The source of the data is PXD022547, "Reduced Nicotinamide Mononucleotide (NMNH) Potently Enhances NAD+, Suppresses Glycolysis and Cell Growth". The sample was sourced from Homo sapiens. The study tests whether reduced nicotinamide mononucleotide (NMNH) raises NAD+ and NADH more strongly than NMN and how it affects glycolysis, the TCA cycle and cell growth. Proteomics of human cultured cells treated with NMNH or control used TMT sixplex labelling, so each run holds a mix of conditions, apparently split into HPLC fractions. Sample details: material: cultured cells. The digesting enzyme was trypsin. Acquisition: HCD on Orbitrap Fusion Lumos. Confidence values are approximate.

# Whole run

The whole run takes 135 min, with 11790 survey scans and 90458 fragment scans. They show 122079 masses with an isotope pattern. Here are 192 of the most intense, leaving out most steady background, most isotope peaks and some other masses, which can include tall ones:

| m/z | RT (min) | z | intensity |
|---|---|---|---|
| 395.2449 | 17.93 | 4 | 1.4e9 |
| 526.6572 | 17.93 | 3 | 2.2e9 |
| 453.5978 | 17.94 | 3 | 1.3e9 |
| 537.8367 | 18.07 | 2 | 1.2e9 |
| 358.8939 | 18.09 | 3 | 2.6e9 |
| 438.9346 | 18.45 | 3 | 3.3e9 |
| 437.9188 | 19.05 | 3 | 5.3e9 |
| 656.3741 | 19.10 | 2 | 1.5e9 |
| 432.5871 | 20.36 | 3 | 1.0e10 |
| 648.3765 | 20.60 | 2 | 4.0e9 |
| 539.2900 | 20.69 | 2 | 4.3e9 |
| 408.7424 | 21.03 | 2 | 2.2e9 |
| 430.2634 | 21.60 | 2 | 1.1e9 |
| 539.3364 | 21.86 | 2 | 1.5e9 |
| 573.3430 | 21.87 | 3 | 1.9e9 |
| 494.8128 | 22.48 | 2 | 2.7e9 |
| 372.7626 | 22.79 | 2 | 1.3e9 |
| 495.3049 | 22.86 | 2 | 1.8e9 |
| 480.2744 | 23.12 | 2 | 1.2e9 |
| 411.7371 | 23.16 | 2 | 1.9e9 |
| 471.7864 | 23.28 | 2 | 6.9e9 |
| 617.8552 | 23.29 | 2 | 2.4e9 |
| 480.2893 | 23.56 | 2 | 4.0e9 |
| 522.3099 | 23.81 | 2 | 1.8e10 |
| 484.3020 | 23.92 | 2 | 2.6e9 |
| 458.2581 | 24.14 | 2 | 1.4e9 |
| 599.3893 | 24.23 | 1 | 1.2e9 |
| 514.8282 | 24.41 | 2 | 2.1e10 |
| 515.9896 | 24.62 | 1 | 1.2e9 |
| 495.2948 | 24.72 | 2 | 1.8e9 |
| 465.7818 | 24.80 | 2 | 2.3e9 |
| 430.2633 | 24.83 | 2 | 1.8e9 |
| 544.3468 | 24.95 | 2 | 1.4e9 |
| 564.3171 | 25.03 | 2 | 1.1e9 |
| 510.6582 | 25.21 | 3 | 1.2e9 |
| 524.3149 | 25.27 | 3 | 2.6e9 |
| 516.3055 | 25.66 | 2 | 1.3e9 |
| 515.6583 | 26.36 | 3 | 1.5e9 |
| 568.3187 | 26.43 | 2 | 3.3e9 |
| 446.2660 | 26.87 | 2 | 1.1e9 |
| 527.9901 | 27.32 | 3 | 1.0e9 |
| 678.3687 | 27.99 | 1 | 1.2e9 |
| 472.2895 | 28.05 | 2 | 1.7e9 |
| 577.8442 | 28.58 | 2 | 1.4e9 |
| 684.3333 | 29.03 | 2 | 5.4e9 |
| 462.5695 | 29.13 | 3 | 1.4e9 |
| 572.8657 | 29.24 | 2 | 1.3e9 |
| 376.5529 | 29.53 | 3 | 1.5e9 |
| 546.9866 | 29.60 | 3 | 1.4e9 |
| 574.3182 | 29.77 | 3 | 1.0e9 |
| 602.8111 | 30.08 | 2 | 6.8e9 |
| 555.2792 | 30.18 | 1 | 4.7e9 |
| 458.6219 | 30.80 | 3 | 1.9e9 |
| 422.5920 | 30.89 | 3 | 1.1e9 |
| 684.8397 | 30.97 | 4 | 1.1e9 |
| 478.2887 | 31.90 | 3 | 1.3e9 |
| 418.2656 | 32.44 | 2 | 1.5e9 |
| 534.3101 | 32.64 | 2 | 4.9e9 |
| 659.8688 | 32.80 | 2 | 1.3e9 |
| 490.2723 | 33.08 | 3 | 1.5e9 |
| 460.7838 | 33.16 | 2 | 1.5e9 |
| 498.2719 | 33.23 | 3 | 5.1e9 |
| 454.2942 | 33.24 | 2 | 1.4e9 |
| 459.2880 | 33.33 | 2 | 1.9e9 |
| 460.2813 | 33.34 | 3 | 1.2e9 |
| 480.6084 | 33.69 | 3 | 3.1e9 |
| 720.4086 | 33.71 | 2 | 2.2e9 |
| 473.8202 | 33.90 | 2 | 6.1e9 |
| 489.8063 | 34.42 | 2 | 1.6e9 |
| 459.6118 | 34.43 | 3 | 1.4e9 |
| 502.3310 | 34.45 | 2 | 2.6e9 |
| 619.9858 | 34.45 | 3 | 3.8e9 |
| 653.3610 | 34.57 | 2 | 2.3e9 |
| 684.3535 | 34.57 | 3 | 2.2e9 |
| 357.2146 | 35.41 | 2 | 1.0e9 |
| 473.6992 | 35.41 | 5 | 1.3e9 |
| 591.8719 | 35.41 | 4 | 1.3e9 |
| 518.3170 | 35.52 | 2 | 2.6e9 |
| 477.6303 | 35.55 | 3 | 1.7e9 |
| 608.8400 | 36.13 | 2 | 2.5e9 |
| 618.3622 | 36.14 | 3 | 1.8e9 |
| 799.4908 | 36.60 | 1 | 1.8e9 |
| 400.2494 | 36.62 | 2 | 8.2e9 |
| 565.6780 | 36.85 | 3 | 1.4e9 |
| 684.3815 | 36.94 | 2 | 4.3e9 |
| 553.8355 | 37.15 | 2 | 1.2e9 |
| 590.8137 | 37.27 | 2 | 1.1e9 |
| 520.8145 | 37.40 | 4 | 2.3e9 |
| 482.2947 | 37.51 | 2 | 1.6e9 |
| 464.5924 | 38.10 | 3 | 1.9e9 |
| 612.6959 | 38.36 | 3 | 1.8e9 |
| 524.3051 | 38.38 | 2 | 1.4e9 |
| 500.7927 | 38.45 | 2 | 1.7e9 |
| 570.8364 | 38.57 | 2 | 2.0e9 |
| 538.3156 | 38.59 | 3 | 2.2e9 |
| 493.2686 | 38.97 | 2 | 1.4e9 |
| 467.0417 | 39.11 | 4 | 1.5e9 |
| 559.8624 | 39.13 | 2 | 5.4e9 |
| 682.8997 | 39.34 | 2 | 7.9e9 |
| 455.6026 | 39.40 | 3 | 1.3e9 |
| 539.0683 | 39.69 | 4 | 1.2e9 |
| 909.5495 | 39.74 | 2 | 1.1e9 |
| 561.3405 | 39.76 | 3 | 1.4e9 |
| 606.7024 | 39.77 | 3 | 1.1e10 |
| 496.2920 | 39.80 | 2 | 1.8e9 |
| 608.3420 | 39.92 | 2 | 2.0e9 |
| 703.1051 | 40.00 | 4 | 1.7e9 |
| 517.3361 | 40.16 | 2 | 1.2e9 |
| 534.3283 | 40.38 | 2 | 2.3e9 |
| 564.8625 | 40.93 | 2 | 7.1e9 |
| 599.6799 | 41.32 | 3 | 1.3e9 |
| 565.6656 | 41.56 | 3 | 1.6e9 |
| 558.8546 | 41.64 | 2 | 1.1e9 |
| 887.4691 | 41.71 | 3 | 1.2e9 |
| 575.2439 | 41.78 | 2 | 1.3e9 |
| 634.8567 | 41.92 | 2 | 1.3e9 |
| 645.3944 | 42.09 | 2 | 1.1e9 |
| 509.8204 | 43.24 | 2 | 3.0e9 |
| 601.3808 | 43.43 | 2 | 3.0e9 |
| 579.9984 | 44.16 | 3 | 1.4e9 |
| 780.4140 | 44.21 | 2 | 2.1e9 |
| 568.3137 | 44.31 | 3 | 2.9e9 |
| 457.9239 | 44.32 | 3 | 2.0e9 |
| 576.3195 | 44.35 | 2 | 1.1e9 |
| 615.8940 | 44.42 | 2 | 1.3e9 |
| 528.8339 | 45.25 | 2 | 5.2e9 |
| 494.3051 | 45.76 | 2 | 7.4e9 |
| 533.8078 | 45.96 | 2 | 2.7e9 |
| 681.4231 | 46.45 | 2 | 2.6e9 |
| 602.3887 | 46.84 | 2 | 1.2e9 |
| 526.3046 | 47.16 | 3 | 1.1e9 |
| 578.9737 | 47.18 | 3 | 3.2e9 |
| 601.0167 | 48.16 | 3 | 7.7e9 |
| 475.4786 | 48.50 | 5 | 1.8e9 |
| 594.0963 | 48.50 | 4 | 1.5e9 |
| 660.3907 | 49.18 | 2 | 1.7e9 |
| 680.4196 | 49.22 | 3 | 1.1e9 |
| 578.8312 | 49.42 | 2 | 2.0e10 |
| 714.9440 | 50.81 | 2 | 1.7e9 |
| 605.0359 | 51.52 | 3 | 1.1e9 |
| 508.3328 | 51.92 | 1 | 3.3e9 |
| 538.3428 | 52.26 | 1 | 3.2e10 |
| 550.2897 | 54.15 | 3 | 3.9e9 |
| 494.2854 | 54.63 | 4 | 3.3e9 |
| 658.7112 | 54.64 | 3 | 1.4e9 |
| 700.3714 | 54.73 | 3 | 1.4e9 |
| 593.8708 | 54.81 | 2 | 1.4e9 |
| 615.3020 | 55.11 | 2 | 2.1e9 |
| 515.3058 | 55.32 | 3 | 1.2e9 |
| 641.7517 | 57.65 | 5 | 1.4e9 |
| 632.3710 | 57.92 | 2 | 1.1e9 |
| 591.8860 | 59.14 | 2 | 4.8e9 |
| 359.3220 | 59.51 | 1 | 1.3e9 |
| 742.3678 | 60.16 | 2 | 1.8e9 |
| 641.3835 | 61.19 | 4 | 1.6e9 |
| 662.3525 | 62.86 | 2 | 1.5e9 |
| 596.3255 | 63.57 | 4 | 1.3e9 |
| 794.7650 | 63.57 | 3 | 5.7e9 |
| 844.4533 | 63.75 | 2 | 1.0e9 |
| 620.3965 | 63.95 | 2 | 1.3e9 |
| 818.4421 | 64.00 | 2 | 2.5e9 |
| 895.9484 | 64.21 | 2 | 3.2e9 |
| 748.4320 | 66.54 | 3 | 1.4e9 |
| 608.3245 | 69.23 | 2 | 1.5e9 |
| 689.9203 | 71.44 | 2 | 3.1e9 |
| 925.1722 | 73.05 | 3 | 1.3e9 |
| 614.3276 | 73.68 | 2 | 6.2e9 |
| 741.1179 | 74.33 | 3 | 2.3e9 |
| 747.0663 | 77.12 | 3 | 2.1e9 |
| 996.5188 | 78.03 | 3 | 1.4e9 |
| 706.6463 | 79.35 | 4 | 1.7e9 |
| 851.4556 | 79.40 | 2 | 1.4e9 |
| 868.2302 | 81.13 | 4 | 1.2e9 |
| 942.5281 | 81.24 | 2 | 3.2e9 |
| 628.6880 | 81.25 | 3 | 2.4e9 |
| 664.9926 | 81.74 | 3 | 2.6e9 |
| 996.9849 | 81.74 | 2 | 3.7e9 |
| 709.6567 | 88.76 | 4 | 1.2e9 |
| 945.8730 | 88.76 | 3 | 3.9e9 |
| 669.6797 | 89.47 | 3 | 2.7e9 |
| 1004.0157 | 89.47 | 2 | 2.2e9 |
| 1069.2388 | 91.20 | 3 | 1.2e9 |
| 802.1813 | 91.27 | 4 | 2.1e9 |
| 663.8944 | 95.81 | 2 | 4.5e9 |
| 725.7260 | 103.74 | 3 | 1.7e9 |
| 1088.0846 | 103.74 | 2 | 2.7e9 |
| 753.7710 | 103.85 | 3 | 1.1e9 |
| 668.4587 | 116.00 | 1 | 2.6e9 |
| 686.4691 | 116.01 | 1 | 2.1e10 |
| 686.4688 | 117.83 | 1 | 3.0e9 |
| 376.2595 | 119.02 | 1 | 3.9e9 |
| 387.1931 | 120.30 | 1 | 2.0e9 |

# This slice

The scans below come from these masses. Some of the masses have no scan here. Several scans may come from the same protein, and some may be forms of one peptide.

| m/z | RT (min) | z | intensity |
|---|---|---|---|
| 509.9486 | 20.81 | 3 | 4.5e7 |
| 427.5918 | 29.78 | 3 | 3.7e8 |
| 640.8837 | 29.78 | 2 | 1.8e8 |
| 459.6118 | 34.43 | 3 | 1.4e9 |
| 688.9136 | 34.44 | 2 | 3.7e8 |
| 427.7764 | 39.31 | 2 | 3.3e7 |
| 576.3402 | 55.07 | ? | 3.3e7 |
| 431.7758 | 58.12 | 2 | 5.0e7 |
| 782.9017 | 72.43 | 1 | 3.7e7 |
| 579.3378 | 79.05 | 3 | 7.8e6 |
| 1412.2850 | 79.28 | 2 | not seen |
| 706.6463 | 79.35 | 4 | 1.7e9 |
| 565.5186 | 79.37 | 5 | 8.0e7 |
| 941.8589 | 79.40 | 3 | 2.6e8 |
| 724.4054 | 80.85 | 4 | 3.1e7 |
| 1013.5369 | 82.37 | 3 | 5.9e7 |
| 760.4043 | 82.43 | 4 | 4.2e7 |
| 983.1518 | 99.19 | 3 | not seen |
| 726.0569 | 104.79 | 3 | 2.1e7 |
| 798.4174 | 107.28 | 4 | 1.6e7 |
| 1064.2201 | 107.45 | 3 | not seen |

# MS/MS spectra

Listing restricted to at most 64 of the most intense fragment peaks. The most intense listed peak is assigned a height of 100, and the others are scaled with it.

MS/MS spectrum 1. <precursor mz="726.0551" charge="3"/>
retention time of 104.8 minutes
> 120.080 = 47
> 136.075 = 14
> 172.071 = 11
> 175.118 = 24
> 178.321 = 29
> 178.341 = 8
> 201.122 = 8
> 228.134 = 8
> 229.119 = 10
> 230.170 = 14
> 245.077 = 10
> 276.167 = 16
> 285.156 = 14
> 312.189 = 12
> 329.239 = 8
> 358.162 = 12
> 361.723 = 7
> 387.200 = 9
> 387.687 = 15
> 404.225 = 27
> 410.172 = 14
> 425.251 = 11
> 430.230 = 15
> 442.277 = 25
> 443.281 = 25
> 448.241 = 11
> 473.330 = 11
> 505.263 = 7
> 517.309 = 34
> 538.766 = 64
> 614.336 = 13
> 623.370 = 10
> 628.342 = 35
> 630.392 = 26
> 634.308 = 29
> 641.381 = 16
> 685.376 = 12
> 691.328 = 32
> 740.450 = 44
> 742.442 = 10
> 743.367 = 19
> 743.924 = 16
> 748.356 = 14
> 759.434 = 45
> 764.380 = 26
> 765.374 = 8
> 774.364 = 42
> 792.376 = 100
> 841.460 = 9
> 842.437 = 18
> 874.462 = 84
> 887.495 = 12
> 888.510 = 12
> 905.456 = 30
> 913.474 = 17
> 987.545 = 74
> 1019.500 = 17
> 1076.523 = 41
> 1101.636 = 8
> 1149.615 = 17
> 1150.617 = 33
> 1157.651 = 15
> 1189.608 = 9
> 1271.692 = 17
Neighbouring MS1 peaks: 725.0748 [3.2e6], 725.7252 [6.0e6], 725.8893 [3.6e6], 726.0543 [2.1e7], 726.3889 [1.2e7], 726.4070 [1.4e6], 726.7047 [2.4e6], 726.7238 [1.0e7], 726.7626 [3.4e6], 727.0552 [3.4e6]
Best candidate: [TMT6plex]-SMGEGTINGLLDELLQTR (almost certain)
Protein: Caspase-1 (CASP1, P29466) (or a close relative)
Marked peaks: b6+ = 792.376, y7+ = 874.462, y8+ = 987.545, y6+ = 759.434, b6-H2O+ = 774.364, b9+ = 1076.523, y4+ = 517.309, b5+ = 691.328, b7+ = 905.456, b4+ = 634.308, y3+ = 404.225, y5+ = 630.392, a6+ = 764.380, y1+ = 175.118, y11+ = 1271.692, b8+ = 1019.500, y2+ = 276.167, y10+ = 1157.651, b2-H2O+ = 430.230, internal-ING = 285.156, intact tag = 230.170, internal-LDE = 358.162, b2+ = 448.241, internal-NG = 172.071, internal-DE = 245.077, internal-LD = 229.119, b10+ = 1189.608, y3-NH3+ = 387.200, internal-LD-CO = 201.122, internal-IN = 228.134, b3+ = 505.263
Likely interfering peptide: [TMT6plex]-VNPTVFFDIAVDGEPLGR, charge 3, m/z 725.73; its peaks: y4+ = 442.277, b2+ = 443.281, y6+ = 628.342, b4+ = 641.381, b5+ = 740.450, y7+ = 743.367, y8+ = 842.437, y9+ = 913.474, b8+ = 1149.615

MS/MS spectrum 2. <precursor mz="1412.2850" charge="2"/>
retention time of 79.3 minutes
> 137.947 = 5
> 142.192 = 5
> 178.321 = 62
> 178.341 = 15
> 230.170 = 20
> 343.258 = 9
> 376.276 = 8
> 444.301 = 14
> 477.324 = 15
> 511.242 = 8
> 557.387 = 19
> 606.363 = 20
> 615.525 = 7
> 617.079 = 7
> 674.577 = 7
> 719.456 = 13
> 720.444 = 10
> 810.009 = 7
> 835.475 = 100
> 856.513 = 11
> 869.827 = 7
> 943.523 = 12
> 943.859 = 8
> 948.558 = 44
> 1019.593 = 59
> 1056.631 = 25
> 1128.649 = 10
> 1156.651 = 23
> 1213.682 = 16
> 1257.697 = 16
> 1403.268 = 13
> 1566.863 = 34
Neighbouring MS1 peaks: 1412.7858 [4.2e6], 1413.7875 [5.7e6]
Best candidate: [TMT6plex]-LTLYDIAHTPGVAADLSHIETK[TMT6plex] (almost certain)
Protein: Malate dehydrogenase, mitochondrial (MDH2, P40926)
Marked peaks: b5+ = 835.475, b7+ = 1019.593, b6+ = 948.558, y13+ = 1566.863, y7+ = 1056.631, b8+ = 1156.651, y3+ = 606.363, intact tag = 230.170, b3+ = 557.387, b9+ = 1257.697, y2+ = 477.324, b2+ = 444.301, p-H2O++ = 1403.268, y4+ = 719.456, y6+ = 943.523, y5+ = 856.513, b4+ = 720.444, b1+ = 343.258, y1+ = 376.276

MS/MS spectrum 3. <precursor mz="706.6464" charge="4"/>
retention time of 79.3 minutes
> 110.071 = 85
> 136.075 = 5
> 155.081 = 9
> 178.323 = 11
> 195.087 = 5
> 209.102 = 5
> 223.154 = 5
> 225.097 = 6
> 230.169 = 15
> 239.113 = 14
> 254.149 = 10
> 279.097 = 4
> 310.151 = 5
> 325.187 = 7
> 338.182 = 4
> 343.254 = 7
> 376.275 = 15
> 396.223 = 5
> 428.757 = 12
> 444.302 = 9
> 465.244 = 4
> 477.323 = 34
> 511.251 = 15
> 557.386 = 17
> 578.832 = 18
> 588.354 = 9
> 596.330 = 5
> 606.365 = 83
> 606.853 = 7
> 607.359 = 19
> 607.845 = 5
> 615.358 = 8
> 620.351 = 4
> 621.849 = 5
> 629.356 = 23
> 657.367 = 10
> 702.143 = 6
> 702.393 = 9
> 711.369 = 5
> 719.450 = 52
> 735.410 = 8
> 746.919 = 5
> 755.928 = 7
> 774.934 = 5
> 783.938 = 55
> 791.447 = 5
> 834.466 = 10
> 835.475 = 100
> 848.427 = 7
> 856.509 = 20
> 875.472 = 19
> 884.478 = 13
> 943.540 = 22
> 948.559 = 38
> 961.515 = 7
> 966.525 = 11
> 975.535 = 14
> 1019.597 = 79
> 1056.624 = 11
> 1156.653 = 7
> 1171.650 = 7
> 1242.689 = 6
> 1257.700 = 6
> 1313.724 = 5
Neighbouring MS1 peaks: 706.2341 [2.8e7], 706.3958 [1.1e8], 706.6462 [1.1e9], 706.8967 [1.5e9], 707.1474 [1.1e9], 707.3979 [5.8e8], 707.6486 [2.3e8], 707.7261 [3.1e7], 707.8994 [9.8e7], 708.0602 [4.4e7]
The same neutral mass as scan 2, at another charge and at about the same time. The peaks in common include scan 2's b9+, y1+, y2+, y3+, y4+, y5+, y6+ and y7+.
Best candidate: [TMT6plex]-LTLYDIAHTPGVAADLSHIETK[TMT6plex] (almost certain)
Protein: Malate dehydrogenase, mitochondrial (MDH2, P40926)
Marked peaks: b5+ = 835.475, Imm-H = 110.071, y3+ = 606.365, b7+ = 1019.597, y13++ = 783.938, y4+ = 719.450, b6+ = 948.559, y2+ = 477.323, b9++ = 629.356, y6+ = 943.540, y5+ = 856.509, b15-H2O++ = 875.472, b8++ = 578.832, b3+ = 557.386, y1+ = 376.275, internal-PGVAAD = 511.251, intact tag = 230.169, internal-HT = 239.113, b17-H2O++ = 975.535, b15++ = 884.478, y5++ = 428.757, y7+ = 1056.624, y14++ = 834.466, y10++ = 657.367, internal-PGV = 254.149, y3-H2O+ = 588.354, p-NH3++++ = 702.393, b2+ = 444.302, internal-PG = 155.081, y12++ = 735.410, internal-PGVA = 325.187, b12++ = 755.928, b1+ = 343.254, b8+ = 1156.653, y8+ = 1171.650, internal-SH = 225.097, b9+ = 1257.700, y9+ = 1242.689, p-H2O++++ = 702.143, internal-AH = 209.102, y13-H2O++ = 774.934, b12-H2O++ = 746.919, internal-PGVAA = 396.223, internal-AHT = 310.151, y9++ = 621.849, Imm-Y = 136.075, b13++ = 791.447, y10+ = 1313.724, b9-H2O++ = 620.351, internal-LSH = 338.182, internal-YD = 279.097

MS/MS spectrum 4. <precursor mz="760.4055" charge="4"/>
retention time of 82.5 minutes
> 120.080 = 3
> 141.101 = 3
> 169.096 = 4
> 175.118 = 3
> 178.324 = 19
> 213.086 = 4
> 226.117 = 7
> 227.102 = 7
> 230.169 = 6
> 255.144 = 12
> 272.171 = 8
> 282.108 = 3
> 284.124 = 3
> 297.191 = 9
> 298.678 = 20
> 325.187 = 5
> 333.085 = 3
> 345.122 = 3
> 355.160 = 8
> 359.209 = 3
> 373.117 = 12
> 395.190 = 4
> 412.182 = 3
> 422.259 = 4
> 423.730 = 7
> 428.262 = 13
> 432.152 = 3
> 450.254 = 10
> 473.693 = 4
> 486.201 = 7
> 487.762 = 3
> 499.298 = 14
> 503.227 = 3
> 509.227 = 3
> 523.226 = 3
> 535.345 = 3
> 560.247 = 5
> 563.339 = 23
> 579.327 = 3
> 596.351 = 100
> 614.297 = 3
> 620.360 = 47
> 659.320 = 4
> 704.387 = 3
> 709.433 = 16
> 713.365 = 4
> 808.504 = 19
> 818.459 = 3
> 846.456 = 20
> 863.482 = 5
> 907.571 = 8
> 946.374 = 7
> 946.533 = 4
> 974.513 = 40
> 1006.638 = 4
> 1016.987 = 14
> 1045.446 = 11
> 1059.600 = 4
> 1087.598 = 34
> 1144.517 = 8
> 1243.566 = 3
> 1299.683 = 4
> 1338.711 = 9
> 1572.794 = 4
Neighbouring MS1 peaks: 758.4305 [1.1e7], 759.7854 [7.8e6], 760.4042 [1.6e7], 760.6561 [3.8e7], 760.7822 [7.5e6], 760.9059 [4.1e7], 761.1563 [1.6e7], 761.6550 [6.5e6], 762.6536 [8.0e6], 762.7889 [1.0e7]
Best candidate: GYLGPEQLPDC[Carbamidomethyl]LK[TMT6plex]GC[Carbamidomethyl]DVVVIPAGVPR (highly likely)
Protein: Malate dehydrogenase, mitochondrial (MDH2, P40926)
Marked peaks: y6+ = 596.351, y6++ = 298.678, y8+ = 808.504, y7+ = 709.433, b16++ = 1016.987, y5+ = 499.298, y4+ = 428.262, internal-PDC[Carbamidomethyl] = 373.117, y2-NH3+ = 255.144, y13+ = 1338.711, y9+ = 907.571, internal-PEQ = 355.160, y2+ = 272.171, internal-PAG = 226.117, internal-LPDC[Carbamidomethyl] = 486.201, intact tag = 230.169, internal-PAGV = 325.187, y10+ = 1006.638, internal-GPE = 284.124, internal-GC[Carbamidomethyl]DV = 432.152, internal-GC[Carbamidomethyl]D = 333.085, y6-NH3+ = 579.327, y1+ = 175.118, internal-GPEQ = 412.182

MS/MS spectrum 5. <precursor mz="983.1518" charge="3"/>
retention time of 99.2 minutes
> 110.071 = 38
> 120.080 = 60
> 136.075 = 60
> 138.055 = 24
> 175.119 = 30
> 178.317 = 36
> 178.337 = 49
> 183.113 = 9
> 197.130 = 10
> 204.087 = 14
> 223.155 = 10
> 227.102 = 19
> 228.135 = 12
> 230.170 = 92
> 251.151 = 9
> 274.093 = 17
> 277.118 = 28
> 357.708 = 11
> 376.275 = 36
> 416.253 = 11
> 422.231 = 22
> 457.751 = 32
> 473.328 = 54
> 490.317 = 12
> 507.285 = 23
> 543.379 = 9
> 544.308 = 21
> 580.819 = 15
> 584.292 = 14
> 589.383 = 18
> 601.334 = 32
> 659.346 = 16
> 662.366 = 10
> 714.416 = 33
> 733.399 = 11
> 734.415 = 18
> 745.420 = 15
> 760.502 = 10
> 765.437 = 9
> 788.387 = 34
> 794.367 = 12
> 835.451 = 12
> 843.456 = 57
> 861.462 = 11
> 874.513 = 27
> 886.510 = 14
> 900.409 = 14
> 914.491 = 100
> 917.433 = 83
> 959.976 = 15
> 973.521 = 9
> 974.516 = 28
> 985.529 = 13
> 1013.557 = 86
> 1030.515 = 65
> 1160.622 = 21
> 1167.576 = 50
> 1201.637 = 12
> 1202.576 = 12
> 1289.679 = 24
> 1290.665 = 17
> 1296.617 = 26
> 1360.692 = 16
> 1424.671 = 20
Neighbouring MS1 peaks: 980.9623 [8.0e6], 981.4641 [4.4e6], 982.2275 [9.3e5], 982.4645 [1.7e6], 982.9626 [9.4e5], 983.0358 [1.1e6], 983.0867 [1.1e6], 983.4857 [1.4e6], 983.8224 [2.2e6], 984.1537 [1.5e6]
Best candidate: [TMT6plex]-WQGIEAVFEAYQEHIEEQNLER (almost certain)
Protein: Genetic suppressor element 1 (GSE1, Q14687)
Marked peaks: b6+ = 914.491, intact tag = 230.170, b7+ = 1013.557, y7+ = 917.433, y8+ = 1030.515, Imm-F = 120.080, Imm-Y = 136.075, b5+ = 843.456, y9+ = 1167.576, Imm-H = 110.071, y6+ = 788.387, b4+ = 714.416, b3+ = 601.334, y1+ = 175.119, internal-FE = 277.118, y10+ = 1296.617, b9+ = 1289.679, b2+ = 544.308, b8+ = 1160.622, y11+ = 1424.671, y5+ = 659.346, b10+ = 1360.692, y9++ = 584.292, y7-NH3+ = 900.409, internal-NL = 228.135, y12++ = 794.367, y20++ = 1202.576, b1+ = 416.253, internal-HI-CO = 223.155, internal-HI = 251.151

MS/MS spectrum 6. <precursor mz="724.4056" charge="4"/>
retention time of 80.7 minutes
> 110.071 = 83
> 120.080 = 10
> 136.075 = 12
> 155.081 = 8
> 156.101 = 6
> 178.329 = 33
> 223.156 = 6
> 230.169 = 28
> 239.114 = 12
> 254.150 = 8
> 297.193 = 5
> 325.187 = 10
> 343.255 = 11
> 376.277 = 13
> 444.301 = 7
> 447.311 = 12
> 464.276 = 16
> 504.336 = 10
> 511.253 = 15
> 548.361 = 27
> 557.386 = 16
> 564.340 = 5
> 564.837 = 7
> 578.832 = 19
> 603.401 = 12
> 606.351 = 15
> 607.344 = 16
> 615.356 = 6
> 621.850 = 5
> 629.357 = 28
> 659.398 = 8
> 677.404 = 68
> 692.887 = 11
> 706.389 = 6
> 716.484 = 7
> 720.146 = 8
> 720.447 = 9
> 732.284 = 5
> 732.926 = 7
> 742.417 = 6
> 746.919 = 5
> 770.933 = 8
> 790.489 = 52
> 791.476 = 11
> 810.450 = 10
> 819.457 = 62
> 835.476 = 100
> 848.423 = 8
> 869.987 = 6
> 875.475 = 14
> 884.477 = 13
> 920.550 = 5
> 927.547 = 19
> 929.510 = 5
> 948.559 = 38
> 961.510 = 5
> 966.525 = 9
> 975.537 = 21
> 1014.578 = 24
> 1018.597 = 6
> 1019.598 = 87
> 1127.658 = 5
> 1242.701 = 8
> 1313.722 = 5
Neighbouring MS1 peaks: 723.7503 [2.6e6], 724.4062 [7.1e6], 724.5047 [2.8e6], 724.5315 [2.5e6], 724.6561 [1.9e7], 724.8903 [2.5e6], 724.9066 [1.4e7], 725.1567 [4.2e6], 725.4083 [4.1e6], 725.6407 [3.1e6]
Relative to scan 3, this peptide measures about 71.04 Da heavier. Recurring here: scan 3's b2+, b3+, b5+, b6+, b7+, b8++, b9++ and b15++. Moved by the same mass: scan 3's y1+ to 447.311 (y2+ here), y2+ to 548.361 (y3+ here), y3+ to 677.404 (y4+ here), y4+ to 790.489 (y5+ here), y5+ to 927.547 (y6+ here).
Best candidate: [TMT6plex]-LTLYDIAHTPGVAADLSHIETK[TMT6plex]A (almost certain)
Protein: Malate dehydrogenase, mitochondrial (MDH2, P40926)
Marked peaks: b5+ = 835.476, b7+ = 1019.598, Imm-H = 110.071, y4+ = 677.404, y14++ = 819.457, y5+ = 790.489, b6+ = 948.559, intact tag = 230.169, b9++ = 629.357, y3+ = 548.361, y7+ = 1014.578, b17-H2O++ = 975.537, b8++ = 578.832, y6+ = 927.547, b3+ = 557.386, y6++ = 464.276, internal-PGVAAD = 511.253, b15-H2O++ = 875.475, b15++ = 884.477, y2+ = 447.311, internal-HT = 239.114, Imm-Y = 136.075, y11++ = 692.887, b1+ = 343.255, y14-H2O++ = 810.450, internal-PGVA = 325.187, b4+ = 720.447, internal-PG = 155.081, y13++ = 770.933, y9+ = 1242.701, y4-H2O+ = 659.398, internal-PGV = 254.150, p-NH3++++ = 720.146, y8++ isotope = 564.837, b2+ = 444.301, y12++ = 742.417, b11++ = 706.389, y15++ = 869.987, y9++ = 621.850, y8+ = 1127.658, b12-H2O++ = 746.919, y8++ = 564.340, y16-H2O++ = 929.510, y10+ = 1313.722

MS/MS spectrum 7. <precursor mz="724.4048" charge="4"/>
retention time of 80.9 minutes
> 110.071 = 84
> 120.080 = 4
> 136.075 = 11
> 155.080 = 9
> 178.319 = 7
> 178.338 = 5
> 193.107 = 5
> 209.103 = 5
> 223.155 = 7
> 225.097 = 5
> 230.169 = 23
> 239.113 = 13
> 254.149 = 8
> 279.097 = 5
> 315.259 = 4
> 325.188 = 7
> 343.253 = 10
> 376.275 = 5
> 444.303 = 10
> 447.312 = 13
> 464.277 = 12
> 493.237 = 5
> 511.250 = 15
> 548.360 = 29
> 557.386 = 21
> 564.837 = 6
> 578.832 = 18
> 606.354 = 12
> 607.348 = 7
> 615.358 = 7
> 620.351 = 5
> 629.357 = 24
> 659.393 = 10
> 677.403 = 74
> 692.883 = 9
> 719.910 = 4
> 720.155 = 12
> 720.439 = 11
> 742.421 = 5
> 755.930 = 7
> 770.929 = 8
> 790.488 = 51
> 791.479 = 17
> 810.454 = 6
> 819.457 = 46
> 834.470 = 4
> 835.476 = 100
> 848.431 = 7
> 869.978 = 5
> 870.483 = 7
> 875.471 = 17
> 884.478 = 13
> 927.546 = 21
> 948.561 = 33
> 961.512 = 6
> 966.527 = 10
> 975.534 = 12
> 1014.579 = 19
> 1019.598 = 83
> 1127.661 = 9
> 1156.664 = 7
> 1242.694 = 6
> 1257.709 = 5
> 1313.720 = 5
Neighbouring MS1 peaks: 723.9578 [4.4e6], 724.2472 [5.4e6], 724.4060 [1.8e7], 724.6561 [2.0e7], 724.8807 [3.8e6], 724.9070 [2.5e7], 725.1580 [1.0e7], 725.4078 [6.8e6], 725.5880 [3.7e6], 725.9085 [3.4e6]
Same precursor as scan 6 and at about the same time. Recurring here: scan 6's y8+, y9+, y10+, y11++, y12++, y13++, y14++ and y15++.
Best candidate: [TMT6plex]-LTLYDIAHTPGVAADLSHIETK[TMT6plex]A (almost certain)
Protein: Malate dehydrogenase, mitochondrial (MDH2, P40926)
Marked peaks: b5+ = 835.476, Imm-H = 110.071, b7+ = 1019.598, y4+ = 677.403, y5+ = 790.488, y14++ = 819.457, b6+ = 948.561, y3+ = 548.360, b9++ = 629.357, intact tag = 230.169, y6+ = 927.546, b3+ = 557.386, y7+ = 1014.579, b8++ = 578.832, b15-H2O++ = 875.471, internal-PGVAAD = 511.250, y2+ = 447.312, b15++ = 884.478, internal-HT = 239.113, p-NH3++++ = 720.155, b17-H2O++ = 975.534, y6++ = 464.277, Imm-Y = 136.075, y4-H2O+ = 659.393, b1+ = 343.253, b2+ = 444.303, internal-PG = 155.080, y11++ = 692.883, y8+ = 1127.661, internal-PGV = 254.149, y13++ = 770.929, internal-PGVA = 325.188, b12++ = 755.930, b8+ = 1156.664, y15++ isotope = 870.483, y9+ = 1242.694, y14-H2O++ = 810.454, y15++ = 869.978, internal-SH = 225.097, y10+ = 1313.720, y12++ = 742.421, b9-H2O++ = 620.351, b9+ = 1257.709, internal-AH = 209.103, internal-YD = 279.097, a1+ = 315.259, p-H2O++++ = 719.910

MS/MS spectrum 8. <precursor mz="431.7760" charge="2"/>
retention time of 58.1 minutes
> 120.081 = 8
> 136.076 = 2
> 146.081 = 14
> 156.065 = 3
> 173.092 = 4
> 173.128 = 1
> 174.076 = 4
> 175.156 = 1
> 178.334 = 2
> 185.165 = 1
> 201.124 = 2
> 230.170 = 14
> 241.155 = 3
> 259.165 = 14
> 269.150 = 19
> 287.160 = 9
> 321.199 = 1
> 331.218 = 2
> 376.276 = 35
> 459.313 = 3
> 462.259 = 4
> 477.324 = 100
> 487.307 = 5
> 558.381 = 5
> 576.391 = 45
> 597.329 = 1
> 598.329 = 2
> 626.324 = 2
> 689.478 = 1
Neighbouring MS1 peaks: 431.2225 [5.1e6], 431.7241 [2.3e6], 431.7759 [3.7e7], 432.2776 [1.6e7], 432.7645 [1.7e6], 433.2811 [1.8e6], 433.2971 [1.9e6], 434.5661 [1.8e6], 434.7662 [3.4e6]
Best candidate: no peptide assigned

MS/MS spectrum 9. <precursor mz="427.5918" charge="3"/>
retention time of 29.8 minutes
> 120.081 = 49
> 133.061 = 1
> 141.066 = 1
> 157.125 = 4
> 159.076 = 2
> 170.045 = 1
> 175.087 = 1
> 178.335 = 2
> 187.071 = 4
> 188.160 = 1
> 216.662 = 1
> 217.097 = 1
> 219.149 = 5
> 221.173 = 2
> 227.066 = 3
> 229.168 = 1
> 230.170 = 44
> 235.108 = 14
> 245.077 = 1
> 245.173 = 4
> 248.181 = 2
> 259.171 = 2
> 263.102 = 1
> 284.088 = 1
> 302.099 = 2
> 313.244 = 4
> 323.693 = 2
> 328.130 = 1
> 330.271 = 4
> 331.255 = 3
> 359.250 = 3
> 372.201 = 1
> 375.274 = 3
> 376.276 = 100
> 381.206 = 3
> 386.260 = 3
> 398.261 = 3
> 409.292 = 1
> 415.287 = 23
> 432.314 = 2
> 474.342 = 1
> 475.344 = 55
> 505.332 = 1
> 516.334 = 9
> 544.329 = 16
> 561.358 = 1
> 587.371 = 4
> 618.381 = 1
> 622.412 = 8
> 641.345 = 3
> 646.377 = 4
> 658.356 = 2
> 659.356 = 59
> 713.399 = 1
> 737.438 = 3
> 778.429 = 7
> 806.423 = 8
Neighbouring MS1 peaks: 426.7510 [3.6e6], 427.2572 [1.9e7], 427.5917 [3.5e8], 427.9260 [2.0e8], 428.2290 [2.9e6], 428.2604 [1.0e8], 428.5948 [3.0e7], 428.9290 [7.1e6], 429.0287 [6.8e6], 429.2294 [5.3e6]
Best candidate: K[TMT6plex]GEDFVK[TMT6plex] (more likely than not)
Protein: Malate dehydrogenase, mitochondrial (MDH2, P40926), if the peptide is right
Marked peaks: y1+ = 376.276, b4+ = 659.356, y2+ = 475.344, Imm-F = 120.081, intact tag = 230.170, b2+ = 415.287, b3+ = 544.329, internal-DF-CO = 235.108, a3+ = 516.334, b5+ = 806.423, y3+ = 622.412, a5+ = 778.429, a1+ = 330.271, internal-GE = 187.071, internal-ED-H2O = 227.066, y4+ = 737.438, b2-NH3+ = 398.261, b4-H2O+ = 641.345, y1-NH3+ = 359.250, internal-GED = 302.099, internal-GE-CO = 159.076, internal-DF = 263.102, internal-ED = 245.077, internal-GED-H2O = 284.088

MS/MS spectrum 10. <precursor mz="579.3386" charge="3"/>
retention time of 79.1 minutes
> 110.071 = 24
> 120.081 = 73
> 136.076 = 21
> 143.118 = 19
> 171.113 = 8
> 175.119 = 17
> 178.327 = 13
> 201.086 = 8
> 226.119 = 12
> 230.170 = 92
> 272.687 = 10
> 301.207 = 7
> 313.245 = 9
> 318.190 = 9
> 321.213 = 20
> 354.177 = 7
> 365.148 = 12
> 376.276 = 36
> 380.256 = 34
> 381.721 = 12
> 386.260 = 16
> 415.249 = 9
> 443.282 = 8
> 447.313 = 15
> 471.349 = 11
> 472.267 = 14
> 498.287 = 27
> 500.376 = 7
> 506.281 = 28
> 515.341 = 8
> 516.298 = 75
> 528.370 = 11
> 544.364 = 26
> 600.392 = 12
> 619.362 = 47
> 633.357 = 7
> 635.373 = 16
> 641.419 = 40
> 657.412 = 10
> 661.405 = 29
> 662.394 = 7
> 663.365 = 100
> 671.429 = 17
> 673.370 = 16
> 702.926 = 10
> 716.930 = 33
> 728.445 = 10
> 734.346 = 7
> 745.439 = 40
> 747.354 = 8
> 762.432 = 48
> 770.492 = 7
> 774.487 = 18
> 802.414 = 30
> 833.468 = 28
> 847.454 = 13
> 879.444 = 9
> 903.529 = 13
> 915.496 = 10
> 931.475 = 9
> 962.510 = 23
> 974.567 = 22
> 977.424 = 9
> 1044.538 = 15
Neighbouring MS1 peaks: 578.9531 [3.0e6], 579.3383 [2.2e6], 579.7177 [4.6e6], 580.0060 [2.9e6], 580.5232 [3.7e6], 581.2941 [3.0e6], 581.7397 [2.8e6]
Best candidate: [TMT6plex]-ANTFVAELK[TMT6plex]GLD (almost certain)
Protein: Malate dehydrogenase, mitochondrial (MDH2, P40926)
Marked peaks: b4+ = 663.365, intact tag = 230.170, b3+ = 516.298, Imm-F = 120.081, b5+ = 762.432, b10++ = 745.439, b9++ = 716.930, y4+ = 661.405, b6+ = 833.468, b3-H2O+ = 498.287, b7+ = 962.510, y7+ = 974.567, y5+ = 774.487, internal-AELK[TMT6plex] = 671.429, a4+ = 635.373, y6+ = 903.529, internal-ELK[TMT6plex] = 600.392, internal-LK[TMT6plex]G = 528.370, internal-ELK[TMT6plex]G = 657.412, b2+ = 415.249, b1+ = 301.207

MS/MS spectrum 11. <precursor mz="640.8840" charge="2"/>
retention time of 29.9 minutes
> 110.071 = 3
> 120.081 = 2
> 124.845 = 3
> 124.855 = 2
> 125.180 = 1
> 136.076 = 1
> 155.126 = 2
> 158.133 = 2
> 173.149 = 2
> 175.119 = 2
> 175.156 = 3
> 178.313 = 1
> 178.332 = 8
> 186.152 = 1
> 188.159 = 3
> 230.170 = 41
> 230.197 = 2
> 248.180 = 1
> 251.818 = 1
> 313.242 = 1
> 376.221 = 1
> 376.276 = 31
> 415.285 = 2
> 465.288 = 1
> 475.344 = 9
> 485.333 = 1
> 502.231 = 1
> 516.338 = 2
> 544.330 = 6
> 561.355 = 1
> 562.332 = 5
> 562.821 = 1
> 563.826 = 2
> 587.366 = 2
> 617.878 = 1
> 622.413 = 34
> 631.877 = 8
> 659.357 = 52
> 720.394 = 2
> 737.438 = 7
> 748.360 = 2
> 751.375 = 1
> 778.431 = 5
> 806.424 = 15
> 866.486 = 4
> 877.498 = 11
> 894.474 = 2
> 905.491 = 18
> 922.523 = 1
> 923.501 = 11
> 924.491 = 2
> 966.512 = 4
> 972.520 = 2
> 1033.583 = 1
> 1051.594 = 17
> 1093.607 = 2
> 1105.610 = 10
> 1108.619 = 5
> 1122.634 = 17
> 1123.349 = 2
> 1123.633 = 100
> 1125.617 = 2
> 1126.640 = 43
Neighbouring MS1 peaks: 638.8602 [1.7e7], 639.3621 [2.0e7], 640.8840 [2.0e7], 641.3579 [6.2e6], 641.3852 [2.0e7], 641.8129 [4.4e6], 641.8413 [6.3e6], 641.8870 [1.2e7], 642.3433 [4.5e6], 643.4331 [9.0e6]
Best candidate: K[TMT6plex]GEDFVK[TMT6plex] (more likely than not); [TMT6plex]-KGEDFVK[TMT6plex] (less likely)
Protein: Malate dehydrogenase, mitochondrial (MDH2, P40926)
Marked peaks (top candidate): b4+ = 659.357, intact tag = 230.170, y3+ = 622.413, y1+ = 376.276, b6+ = 905.491, b5+ = 806.424, a6+ = 877.498, y6+ = 923.501, y2+ = 475.344, p-H2O++ = 631.877, y4+ = 737.438, b3+ = 544.330, a5+ = 778.431, y5+ = 866.486, b2+ = 415.285, a3+ = 516.338, Imm-F = 120.081

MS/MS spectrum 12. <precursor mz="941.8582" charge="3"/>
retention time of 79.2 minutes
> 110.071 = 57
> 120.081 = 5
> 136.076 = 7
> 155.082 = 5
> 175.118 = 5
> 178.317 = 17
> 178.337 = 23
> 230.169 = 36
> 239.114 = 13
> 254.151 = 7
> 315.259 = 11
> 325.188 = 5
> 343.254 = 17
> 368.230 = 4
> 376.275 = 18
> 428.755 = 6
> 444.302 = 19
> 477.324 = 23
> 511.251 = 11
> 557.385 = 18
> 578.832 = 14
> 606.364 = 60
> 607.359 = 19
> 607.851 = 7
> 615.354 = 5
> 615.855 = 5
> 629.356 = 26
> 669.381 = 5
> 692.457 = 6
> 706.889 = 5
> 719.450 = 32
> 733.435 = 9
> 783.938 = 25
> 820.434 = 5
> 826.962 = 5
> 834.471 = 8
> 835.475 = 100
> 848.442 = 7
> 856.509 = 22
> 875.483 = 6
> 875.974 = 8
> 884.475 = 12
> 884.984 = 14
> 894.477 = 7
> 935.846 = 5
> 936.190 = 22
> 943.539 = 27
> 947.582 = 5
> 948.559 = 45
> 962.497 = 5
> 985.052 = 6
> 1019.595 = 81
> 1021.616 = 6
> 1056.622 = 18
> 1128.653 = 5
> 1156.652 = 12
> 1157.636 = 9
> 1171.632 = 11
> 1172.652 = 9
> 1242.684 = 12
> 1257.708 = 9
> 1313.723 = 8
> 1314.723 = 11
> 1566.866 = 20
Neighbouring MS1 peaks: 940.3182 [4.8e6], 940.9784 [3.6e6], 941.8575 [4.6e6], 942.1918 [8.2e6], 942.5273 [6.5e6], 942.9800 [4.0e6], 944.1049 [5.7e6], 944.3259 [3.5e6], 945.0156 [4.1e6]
The same neutral mass as scan 2, at another charge and at about the same time. Shared peaks include scan 2's y1+, y2+, y3+, y4+, y5+, y6+, y7+ and y13+.
Best candidate: [TMT6plex]-LTLYDIAHTPGVAADLSHIETK[TMT6plex] (almost certain)
Protein: Malate dehydrogenase, mitochondrial (MDH2, P40926)
Marked peaks: b5+ = 835.475, b7+ = 1019.595, y3+ = 606.364, Imm-H = 110.071, b6+ = 948.559, intact tag = 230.169, y4+ = 719.450, y6+ = 943.539, b9++ = 629.356, y13++ = 783.938, y2+ = 477.324, y5+ = 856.509, p-NH3+++ = 936.190, y13+ = 1566.866, b2+ = 444.302, b3+ = 557.385, y7+ = 1056.622, y1+ = 376.275, b1+ = 343.254, b15++ isotope = 884.984, b8++ = 578.832, internal-HT = 239.114, b8+ = 1156.652, y9+ = 1242.684, b15++ = 884.475, a1+ = 315.259, y10+ isotope = 1314.723, internal-PGVAAD = 511.251, b9+ = 1257.708, y10+ = 1313.723, y15-NH3++ = 894.477, Imm-Y = 136.076, internal-PGV = 254.151, y5++ = 428.755, internal-PG = 155.082, b14++ = 826.962, internal-PGVA = 325.188, a8+ = 1128.653, p-H2O+++ = 935.846

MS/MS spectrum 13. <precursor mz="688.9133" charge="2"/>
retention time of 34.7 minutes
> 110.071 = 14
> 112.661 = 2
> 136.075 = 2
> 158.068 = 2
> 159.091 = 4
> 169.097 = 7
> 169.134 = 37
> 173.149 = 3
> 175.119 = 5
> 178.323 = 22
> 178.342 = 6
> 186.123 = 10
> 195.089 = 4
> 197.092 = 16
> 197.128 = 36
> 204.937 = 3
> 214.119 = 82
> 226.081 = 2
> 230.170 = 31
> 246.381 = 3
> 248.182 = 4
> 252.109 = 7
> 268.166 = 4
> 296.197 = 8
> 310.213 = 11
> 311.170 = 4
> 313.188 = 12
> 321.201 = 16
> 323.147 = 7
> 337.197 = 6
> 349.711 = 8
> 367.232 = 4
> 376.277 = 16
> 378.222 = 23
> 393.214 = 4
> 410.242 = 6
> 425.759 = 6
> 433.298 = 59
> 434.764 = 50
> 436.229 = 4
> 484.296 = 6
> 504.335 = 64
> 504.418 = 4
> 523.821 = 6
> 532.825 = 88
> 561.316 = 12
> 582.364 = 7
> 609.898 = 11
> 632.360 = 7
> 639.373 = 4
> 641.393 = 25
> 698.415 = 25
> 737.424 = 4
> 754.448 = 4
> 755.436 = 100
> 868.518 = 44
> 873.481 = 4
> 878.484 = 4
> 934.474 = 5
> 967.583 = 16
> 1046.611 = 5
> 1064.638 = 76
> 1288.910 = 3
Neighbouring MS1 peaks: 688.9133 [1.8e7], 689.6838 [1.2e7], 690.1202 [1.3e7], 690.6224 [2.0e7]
Best candidate: VNVPVIGGHAGK[TMT6plex] (almost certain)
Protein: Malate dehydrogenase, mitochondrial (MDH2, P40926)
Marked peaks: y6+ = 755.436, y9++ = 532.825, b2+ = 214.119, y9+ = 1064.638, y3+ = 504.335, y2+ = 433.298, y7++ = 434.764, y7+ = 868.518, internal-VP-CO = 169.134, internal-VP = 197.128, intact tag = 230.170, y4+ = 641.393, y5+ = 698.415, y6++ = 378.222, y1+ = 376.277, y8+ = 967.583, b2-NH3+ = 197.092, Imm-H = 110.071, b3+ = 313.188, internal-PVIGGH = 561.316, internal-PVI = 310.213, a2+ = 186.123, internal-VPV = 296.197, internal-GGH = 252.109, y10++ = 582.364, internal-GGHA = 323.147, b4+ = 410.242, y8++ = 484.296, internal-NVP = 311.170, internal-PVIG = 367.232, internal-GH = 195.089, b4-NH3+ = 393.214

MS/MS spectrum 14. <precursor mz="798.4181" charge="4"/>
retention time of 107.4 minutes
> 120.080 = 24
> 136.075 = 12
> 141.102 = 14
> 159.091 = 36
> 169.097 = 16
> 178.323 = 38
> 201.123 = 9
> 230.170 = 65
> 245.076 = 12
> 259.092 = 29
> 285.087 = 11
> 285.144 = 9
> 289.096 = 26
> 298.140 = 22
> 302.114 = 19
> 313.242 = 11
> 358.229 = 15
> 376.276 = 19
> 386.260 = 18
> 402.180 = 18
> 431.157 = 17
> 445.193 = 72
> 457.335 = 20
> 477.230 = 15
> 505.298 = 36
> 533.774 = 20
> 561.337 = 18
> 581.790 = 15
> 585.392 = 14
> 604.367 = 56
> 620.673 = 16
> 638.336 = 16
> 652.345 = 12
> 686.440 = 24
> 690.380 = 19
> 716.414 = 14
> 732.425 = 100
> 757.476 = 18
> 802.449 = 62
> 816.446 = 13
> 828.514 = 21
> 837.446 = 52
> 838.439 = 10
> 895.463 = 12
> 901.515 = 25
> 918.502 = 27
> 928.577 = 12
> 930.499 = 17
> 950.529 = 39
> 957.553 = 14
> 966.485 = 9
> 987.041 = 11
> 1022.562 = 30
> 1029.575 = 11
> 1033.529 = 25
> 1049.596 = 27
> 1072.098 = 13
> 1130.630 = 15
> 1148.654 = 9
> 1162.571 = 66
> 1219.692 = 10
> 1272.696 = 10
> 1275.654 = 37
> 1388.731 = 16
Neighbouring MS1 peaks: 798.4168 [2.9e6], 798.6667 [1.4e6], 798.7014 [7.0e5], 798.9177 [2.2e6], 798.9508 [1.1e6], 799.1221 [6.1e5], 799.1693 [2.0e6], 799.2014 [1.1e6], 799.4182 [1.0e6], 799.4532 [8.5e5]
Best candidate: [TMT6plex]-QFVQWDELLC[Carbamidomethyl]QLEAATQVK[TMT6plex]PAEE (almost certain)
Protein: Dynactin subunit 3 (DCTN3, O75935)
Marked peaks: b4+ = 732.425, y4+ = 445.193, b7+ = 1162.571, intact tag = 230.170, y5+ = 802.449, b3+ = 604.367, b8+ = 1275.654, b2+ = 505.298, Imm-W = 159.091, y2-H2O+ = 259.092, b5+ = 918.502, internal-C[Carbamidomethyl]Q = 289.096, y6+ = 901.515, b6+ = 1033.529, Imm-F = 120.080, internal-TQVK[TMT6plex] = 686.440, internal-PAE = 298.140, internal-VK[TMT6plex] = 457.335, internal-WD = 302.114, internal-LC[Carbamidomethyl]Q = 402.180, internal-WDE = 431.157, b9+ = 1388.731, internal-PA = 169.097, b1+ = 358.229, y8+ = 1130.630, internal-QVK[TMT6plex] = 585.392, internal-PA-CO = 141.102, internal-DE = 245.076, y7+ = 1029.575, y10+ = 1272.696

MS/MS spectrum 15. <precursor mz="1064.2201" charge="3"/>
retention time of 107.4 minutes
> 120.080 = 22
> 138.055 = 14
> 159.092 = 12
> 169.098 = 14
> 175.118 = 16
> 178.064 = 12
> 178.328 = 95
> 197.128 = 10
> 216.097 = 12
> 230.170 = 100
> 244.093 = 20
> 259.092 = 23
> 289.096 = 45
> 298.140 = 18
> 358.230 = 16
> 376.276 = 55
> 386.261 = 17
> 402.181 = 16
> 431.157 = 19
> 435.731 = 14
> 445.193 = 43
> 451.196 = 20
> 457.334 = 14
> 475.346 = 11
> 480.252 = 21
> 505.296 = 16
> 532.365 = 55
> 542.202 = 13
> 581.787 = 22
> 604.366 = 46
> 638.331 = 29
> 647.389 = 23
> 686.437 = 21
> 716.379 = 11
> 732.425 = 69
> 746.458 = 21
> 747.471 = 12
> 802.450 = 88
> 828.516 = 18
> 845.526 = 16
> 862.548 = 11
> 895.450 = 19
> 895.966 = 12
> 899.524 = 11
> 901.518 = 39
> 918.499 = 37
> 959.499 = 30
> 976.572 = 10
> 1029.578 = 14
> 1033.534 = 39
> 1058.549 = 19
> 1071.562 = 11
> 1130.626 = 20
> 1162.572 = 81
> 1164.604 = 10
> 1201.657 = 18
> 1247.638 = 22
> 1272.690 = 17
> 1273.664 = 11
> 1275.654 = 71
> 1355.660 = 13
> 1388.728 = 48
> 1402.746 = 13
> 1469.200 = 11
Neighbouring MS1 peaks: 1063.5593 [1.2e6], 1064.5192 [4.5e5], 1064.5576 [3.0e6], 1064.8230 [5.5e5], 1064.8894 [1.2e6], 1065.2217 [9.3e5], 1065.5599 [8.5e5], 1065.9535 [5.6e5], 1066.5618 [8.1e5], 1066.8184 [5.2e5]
The same neutral mass as scan 14, in a different charge state and at about the same time. The peaks in common include scan 14's b8+, b9+, y4+, y5+, y6+, y7+, y8+ and y10+.
Best candidate: [TMT6plex]-QFVQWDELLC[Carbamidomethyl]QLEAATQVK[TMT6plex]PAEE (almost certain)
Protein: Dynactin subunit 3 (DCTN3, O75935)
Marked peaks: intact tag = 230.170, y5+ = 802.450, b7+ = 1162.572, b8+ = 1275.654, b4+ = 732.425, b9+ = 1388.728, b3+ = 604.366, internal-C[Carbamidomethyl]Q = 289.096, y4+ = 445.193, b6+ = 1033.534, y6+ = 901.518, b5+ = 918.499, y2-H2O+ = 259.092, Imm-F = 120.080, internal-TQVK[TMT6plex] = 686.437, y8+ = 1130.626, internal-WDE = 431.157, p-NH3+++ = 1058.549, y9+ = 1201.657, internal-PAE = 298.140, y10+ = 1272.690, internal-LC[Carbamidomethyl]Q = 402.181, b2+ = 505.296, b1+ = 358.230, y7+ = 1029.578, internal-VK[TMT6plex] = 457.334, internal-PA = 169.098, Imm-W = 159.092
Likely interfering peptide: [TMT6plex]-GTGGVDTAAVGGVFDVSNADRLGFSEVELVQMVVDGVK[TMT6plex], charge 4, m/z 1064.06; its peaks: y1+ = 376.276, y2+ = 475.346, y3+ = 532.365, y4+ = 647.389, b6+ = 716.379, y5+ = 746.458, y6+ = 845.526, b9+ = 959.499, y7+ = 976.572

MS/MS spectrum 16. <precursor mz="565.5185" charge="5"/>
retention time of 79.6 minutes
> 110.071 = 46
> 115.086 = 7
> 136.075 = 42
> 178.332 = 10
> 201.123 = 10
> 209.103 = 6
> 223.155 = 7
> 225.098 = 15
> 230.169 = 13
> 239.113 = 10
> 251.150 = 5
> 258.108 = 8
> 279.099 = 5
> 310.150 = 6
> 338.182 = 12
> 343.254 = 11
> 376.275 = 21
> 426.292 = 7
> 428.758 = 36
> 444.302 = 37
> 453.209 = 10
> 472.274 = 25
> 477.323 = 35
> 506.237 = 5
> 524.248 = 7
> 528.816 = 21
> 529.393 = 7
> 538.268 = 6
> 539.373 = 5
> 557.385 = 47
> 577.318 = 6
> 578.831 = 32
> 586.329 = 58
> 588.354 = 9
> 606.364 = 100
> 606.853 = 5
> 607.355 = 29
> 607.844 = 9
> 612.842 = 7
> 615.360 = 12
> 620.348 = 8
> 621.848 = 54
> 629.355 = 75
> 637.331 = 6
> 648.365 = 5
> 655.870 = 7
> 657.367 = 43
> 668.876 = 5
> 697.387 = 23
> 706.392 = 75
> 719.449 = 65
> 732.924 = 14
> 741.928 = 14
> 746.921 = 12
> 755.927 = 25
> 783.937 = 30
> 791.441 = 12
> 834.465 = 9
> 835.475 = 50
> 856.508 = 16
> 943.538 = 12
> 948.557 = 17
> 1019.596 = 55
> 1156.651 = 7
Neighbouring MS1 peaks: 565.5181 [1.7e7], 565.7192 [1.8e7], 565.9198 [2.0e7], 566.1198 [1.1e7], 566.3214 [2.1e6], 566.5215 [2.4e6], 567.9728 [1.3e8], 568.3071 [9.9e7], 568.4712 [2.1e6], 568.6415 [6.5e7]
The same neutral mass as scan 3, at another charge and at about the same time. The peaks in common include that scan's y4+, y5+, y5++, y6+, y9++, y10++, y13++ and y14++.
Best candidate: [TMT6plex]-LTLYDIAHTPGVAADLSHIETK[TMT6plex] (almost certain)
Protein: Malate dehydrogenase, mitochondrial (MDH2, P40926)
Marked peaks: y3+ = 606.364, b9++ = 629.355, b11++ = 706.392, y4+ = 719.449, y8++ = 586.329, b7+ = 1019.596, y9++ = 621.848, b5+ = 835.475, b3+ = 557.385, Imm-H = 110.071, y10++ = 657.367, Imm-Y = 136.075, b2+ = 444.302, y5++ = 428.758, y2+ = 477.323, b8++ = 578.831, y13++ = 783.937, b12++ = 755.927, y6++ = 472.274, b11-H2O++ = 697.387, y1+ = 376.275, y7++ = 528.816, b6+ = 948.557, y5+ = 856.508, internal-SH = 225.098, intact tag = 230.169, y6+ = 943.538, b12-H2O++ = 746.921, b13++ = 791.441, internal-LSH = 338.182, b1+ = 343.254, internal-HT = 239.113, internal-DLSH = 453.209, internal-LS = 201.123, y3-H2O+ = 588.354, y14++ = 834.465, internal-AAD = 258.108, b9-H2O++ = 620.348, b2-H2O+ = 426.292, a3+ = 529.393, internal-HI-CO = 223.155, y9-H2O++ = 612.842, b8+ = 1156.651, internal-AHT = 310.150, y8-H2O++ = 577.318, internal-AH = 209.103, b3-H2O+ = 539.373, internal-YD = 279.099, b10-H2O++ = 668.876, internal-HI = 251.150, y10-H2O++ = 648.365

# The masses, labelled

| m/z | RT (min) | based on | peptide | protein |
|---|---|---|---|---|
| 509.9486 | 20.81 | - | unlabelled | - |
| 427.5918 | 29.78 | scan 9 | K[TMT6plex]GEDFVK[TMT6plex] (uncertain) | MDH2, if the peptide is right |
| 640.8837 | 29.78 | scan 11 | K[TMT6plex]GEDFVK[TMT6plex] (site uncertain) | MDH2 |
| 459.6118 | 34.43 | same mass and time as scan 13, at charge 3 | VNVPVIGGHAGK[TMT6plex] | MDH2 |
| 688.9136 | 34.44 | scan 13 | VNVPVIGGHAGK[TMT6plex] | MDH2 |
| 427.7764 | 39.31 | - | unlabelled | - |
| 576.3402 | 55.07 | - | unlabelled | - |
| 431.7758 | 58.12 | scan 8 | unlabelled | - |
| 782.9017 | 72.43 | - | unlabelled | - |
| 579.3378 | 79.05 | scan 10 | [TMT6plex]-ANTFVAELK[TMT6plex]GLD | MDH2 |
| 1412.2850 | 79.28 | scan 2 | [TMT6plex]-LTLYDIAHTPGVAADLSHIETK[TMT6plex] | MDH2 |
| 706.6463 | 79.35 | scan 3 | [TMT6plex]-LTLYDIAHTPGVAADLSHIETK[TMT6plex] | MDH2 |
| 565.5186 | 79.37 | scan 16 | [TMT6plex]-LTLYDIAHTPGVAADLSHIETK[TMT6plex] | MDH2 |
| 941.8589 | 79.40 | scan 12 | [TMT6plex]-LTLYDIAHTPGVAADLSHIETK[TMT6plex] | MDH2 |
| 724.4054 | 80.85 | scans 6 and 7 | [TMT6plex]-LTLYDIAHTPGVAADLSHIETK[TMT6plex]A | MDH2 |
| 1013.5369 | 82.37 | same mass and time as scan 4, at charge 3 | GYLGPEQLPDC[Carbamidomethyl]LK[TMT6plex]GC[Carbamidomethyl]DVVVIPAGVPR | MDH2 |
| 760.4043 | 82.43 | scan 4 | GYLGPEQLPDC[Carbamidomethyl]LK[TMT6plex]GC[Carbamidomethyl]DVVVIPAGVPR | MDH2 |
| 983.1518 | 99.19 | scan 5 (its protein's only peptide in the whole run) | [TMT6plex]-WQGIEAVFEAYQEHIEEQNLER | GSE1 (rests on one peptide) |
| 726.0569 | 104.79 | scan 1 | [TMT6plex]-SMGEGTINGLLDELLQTR | CASP1 (or a close relative) |
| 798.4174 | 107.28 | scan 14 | [TMT6plex]-QFVQWDELLC[Carbamidomethyl]QLEAATQVK[TMT6plex]PAEE | DCTN3 |
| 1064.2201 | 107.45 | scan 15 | [TMT6plex]-QFVQWDELLC[Carbamidomethyl]QLEAATQVK[TMT6plex]PAEE | DCTN3 |

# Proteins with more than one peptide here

- Scans 2, 3, 4, 6, 7, 10, 11, 12, 13 and 16: 6 peptides of Malate dehydrogenase, mitochondrial (MDH2, P40926). These scans cover residues 53-75, 79-104, 177-188, 192-203 and 329-335 of its 338 residues. Scan 9 may belong here too.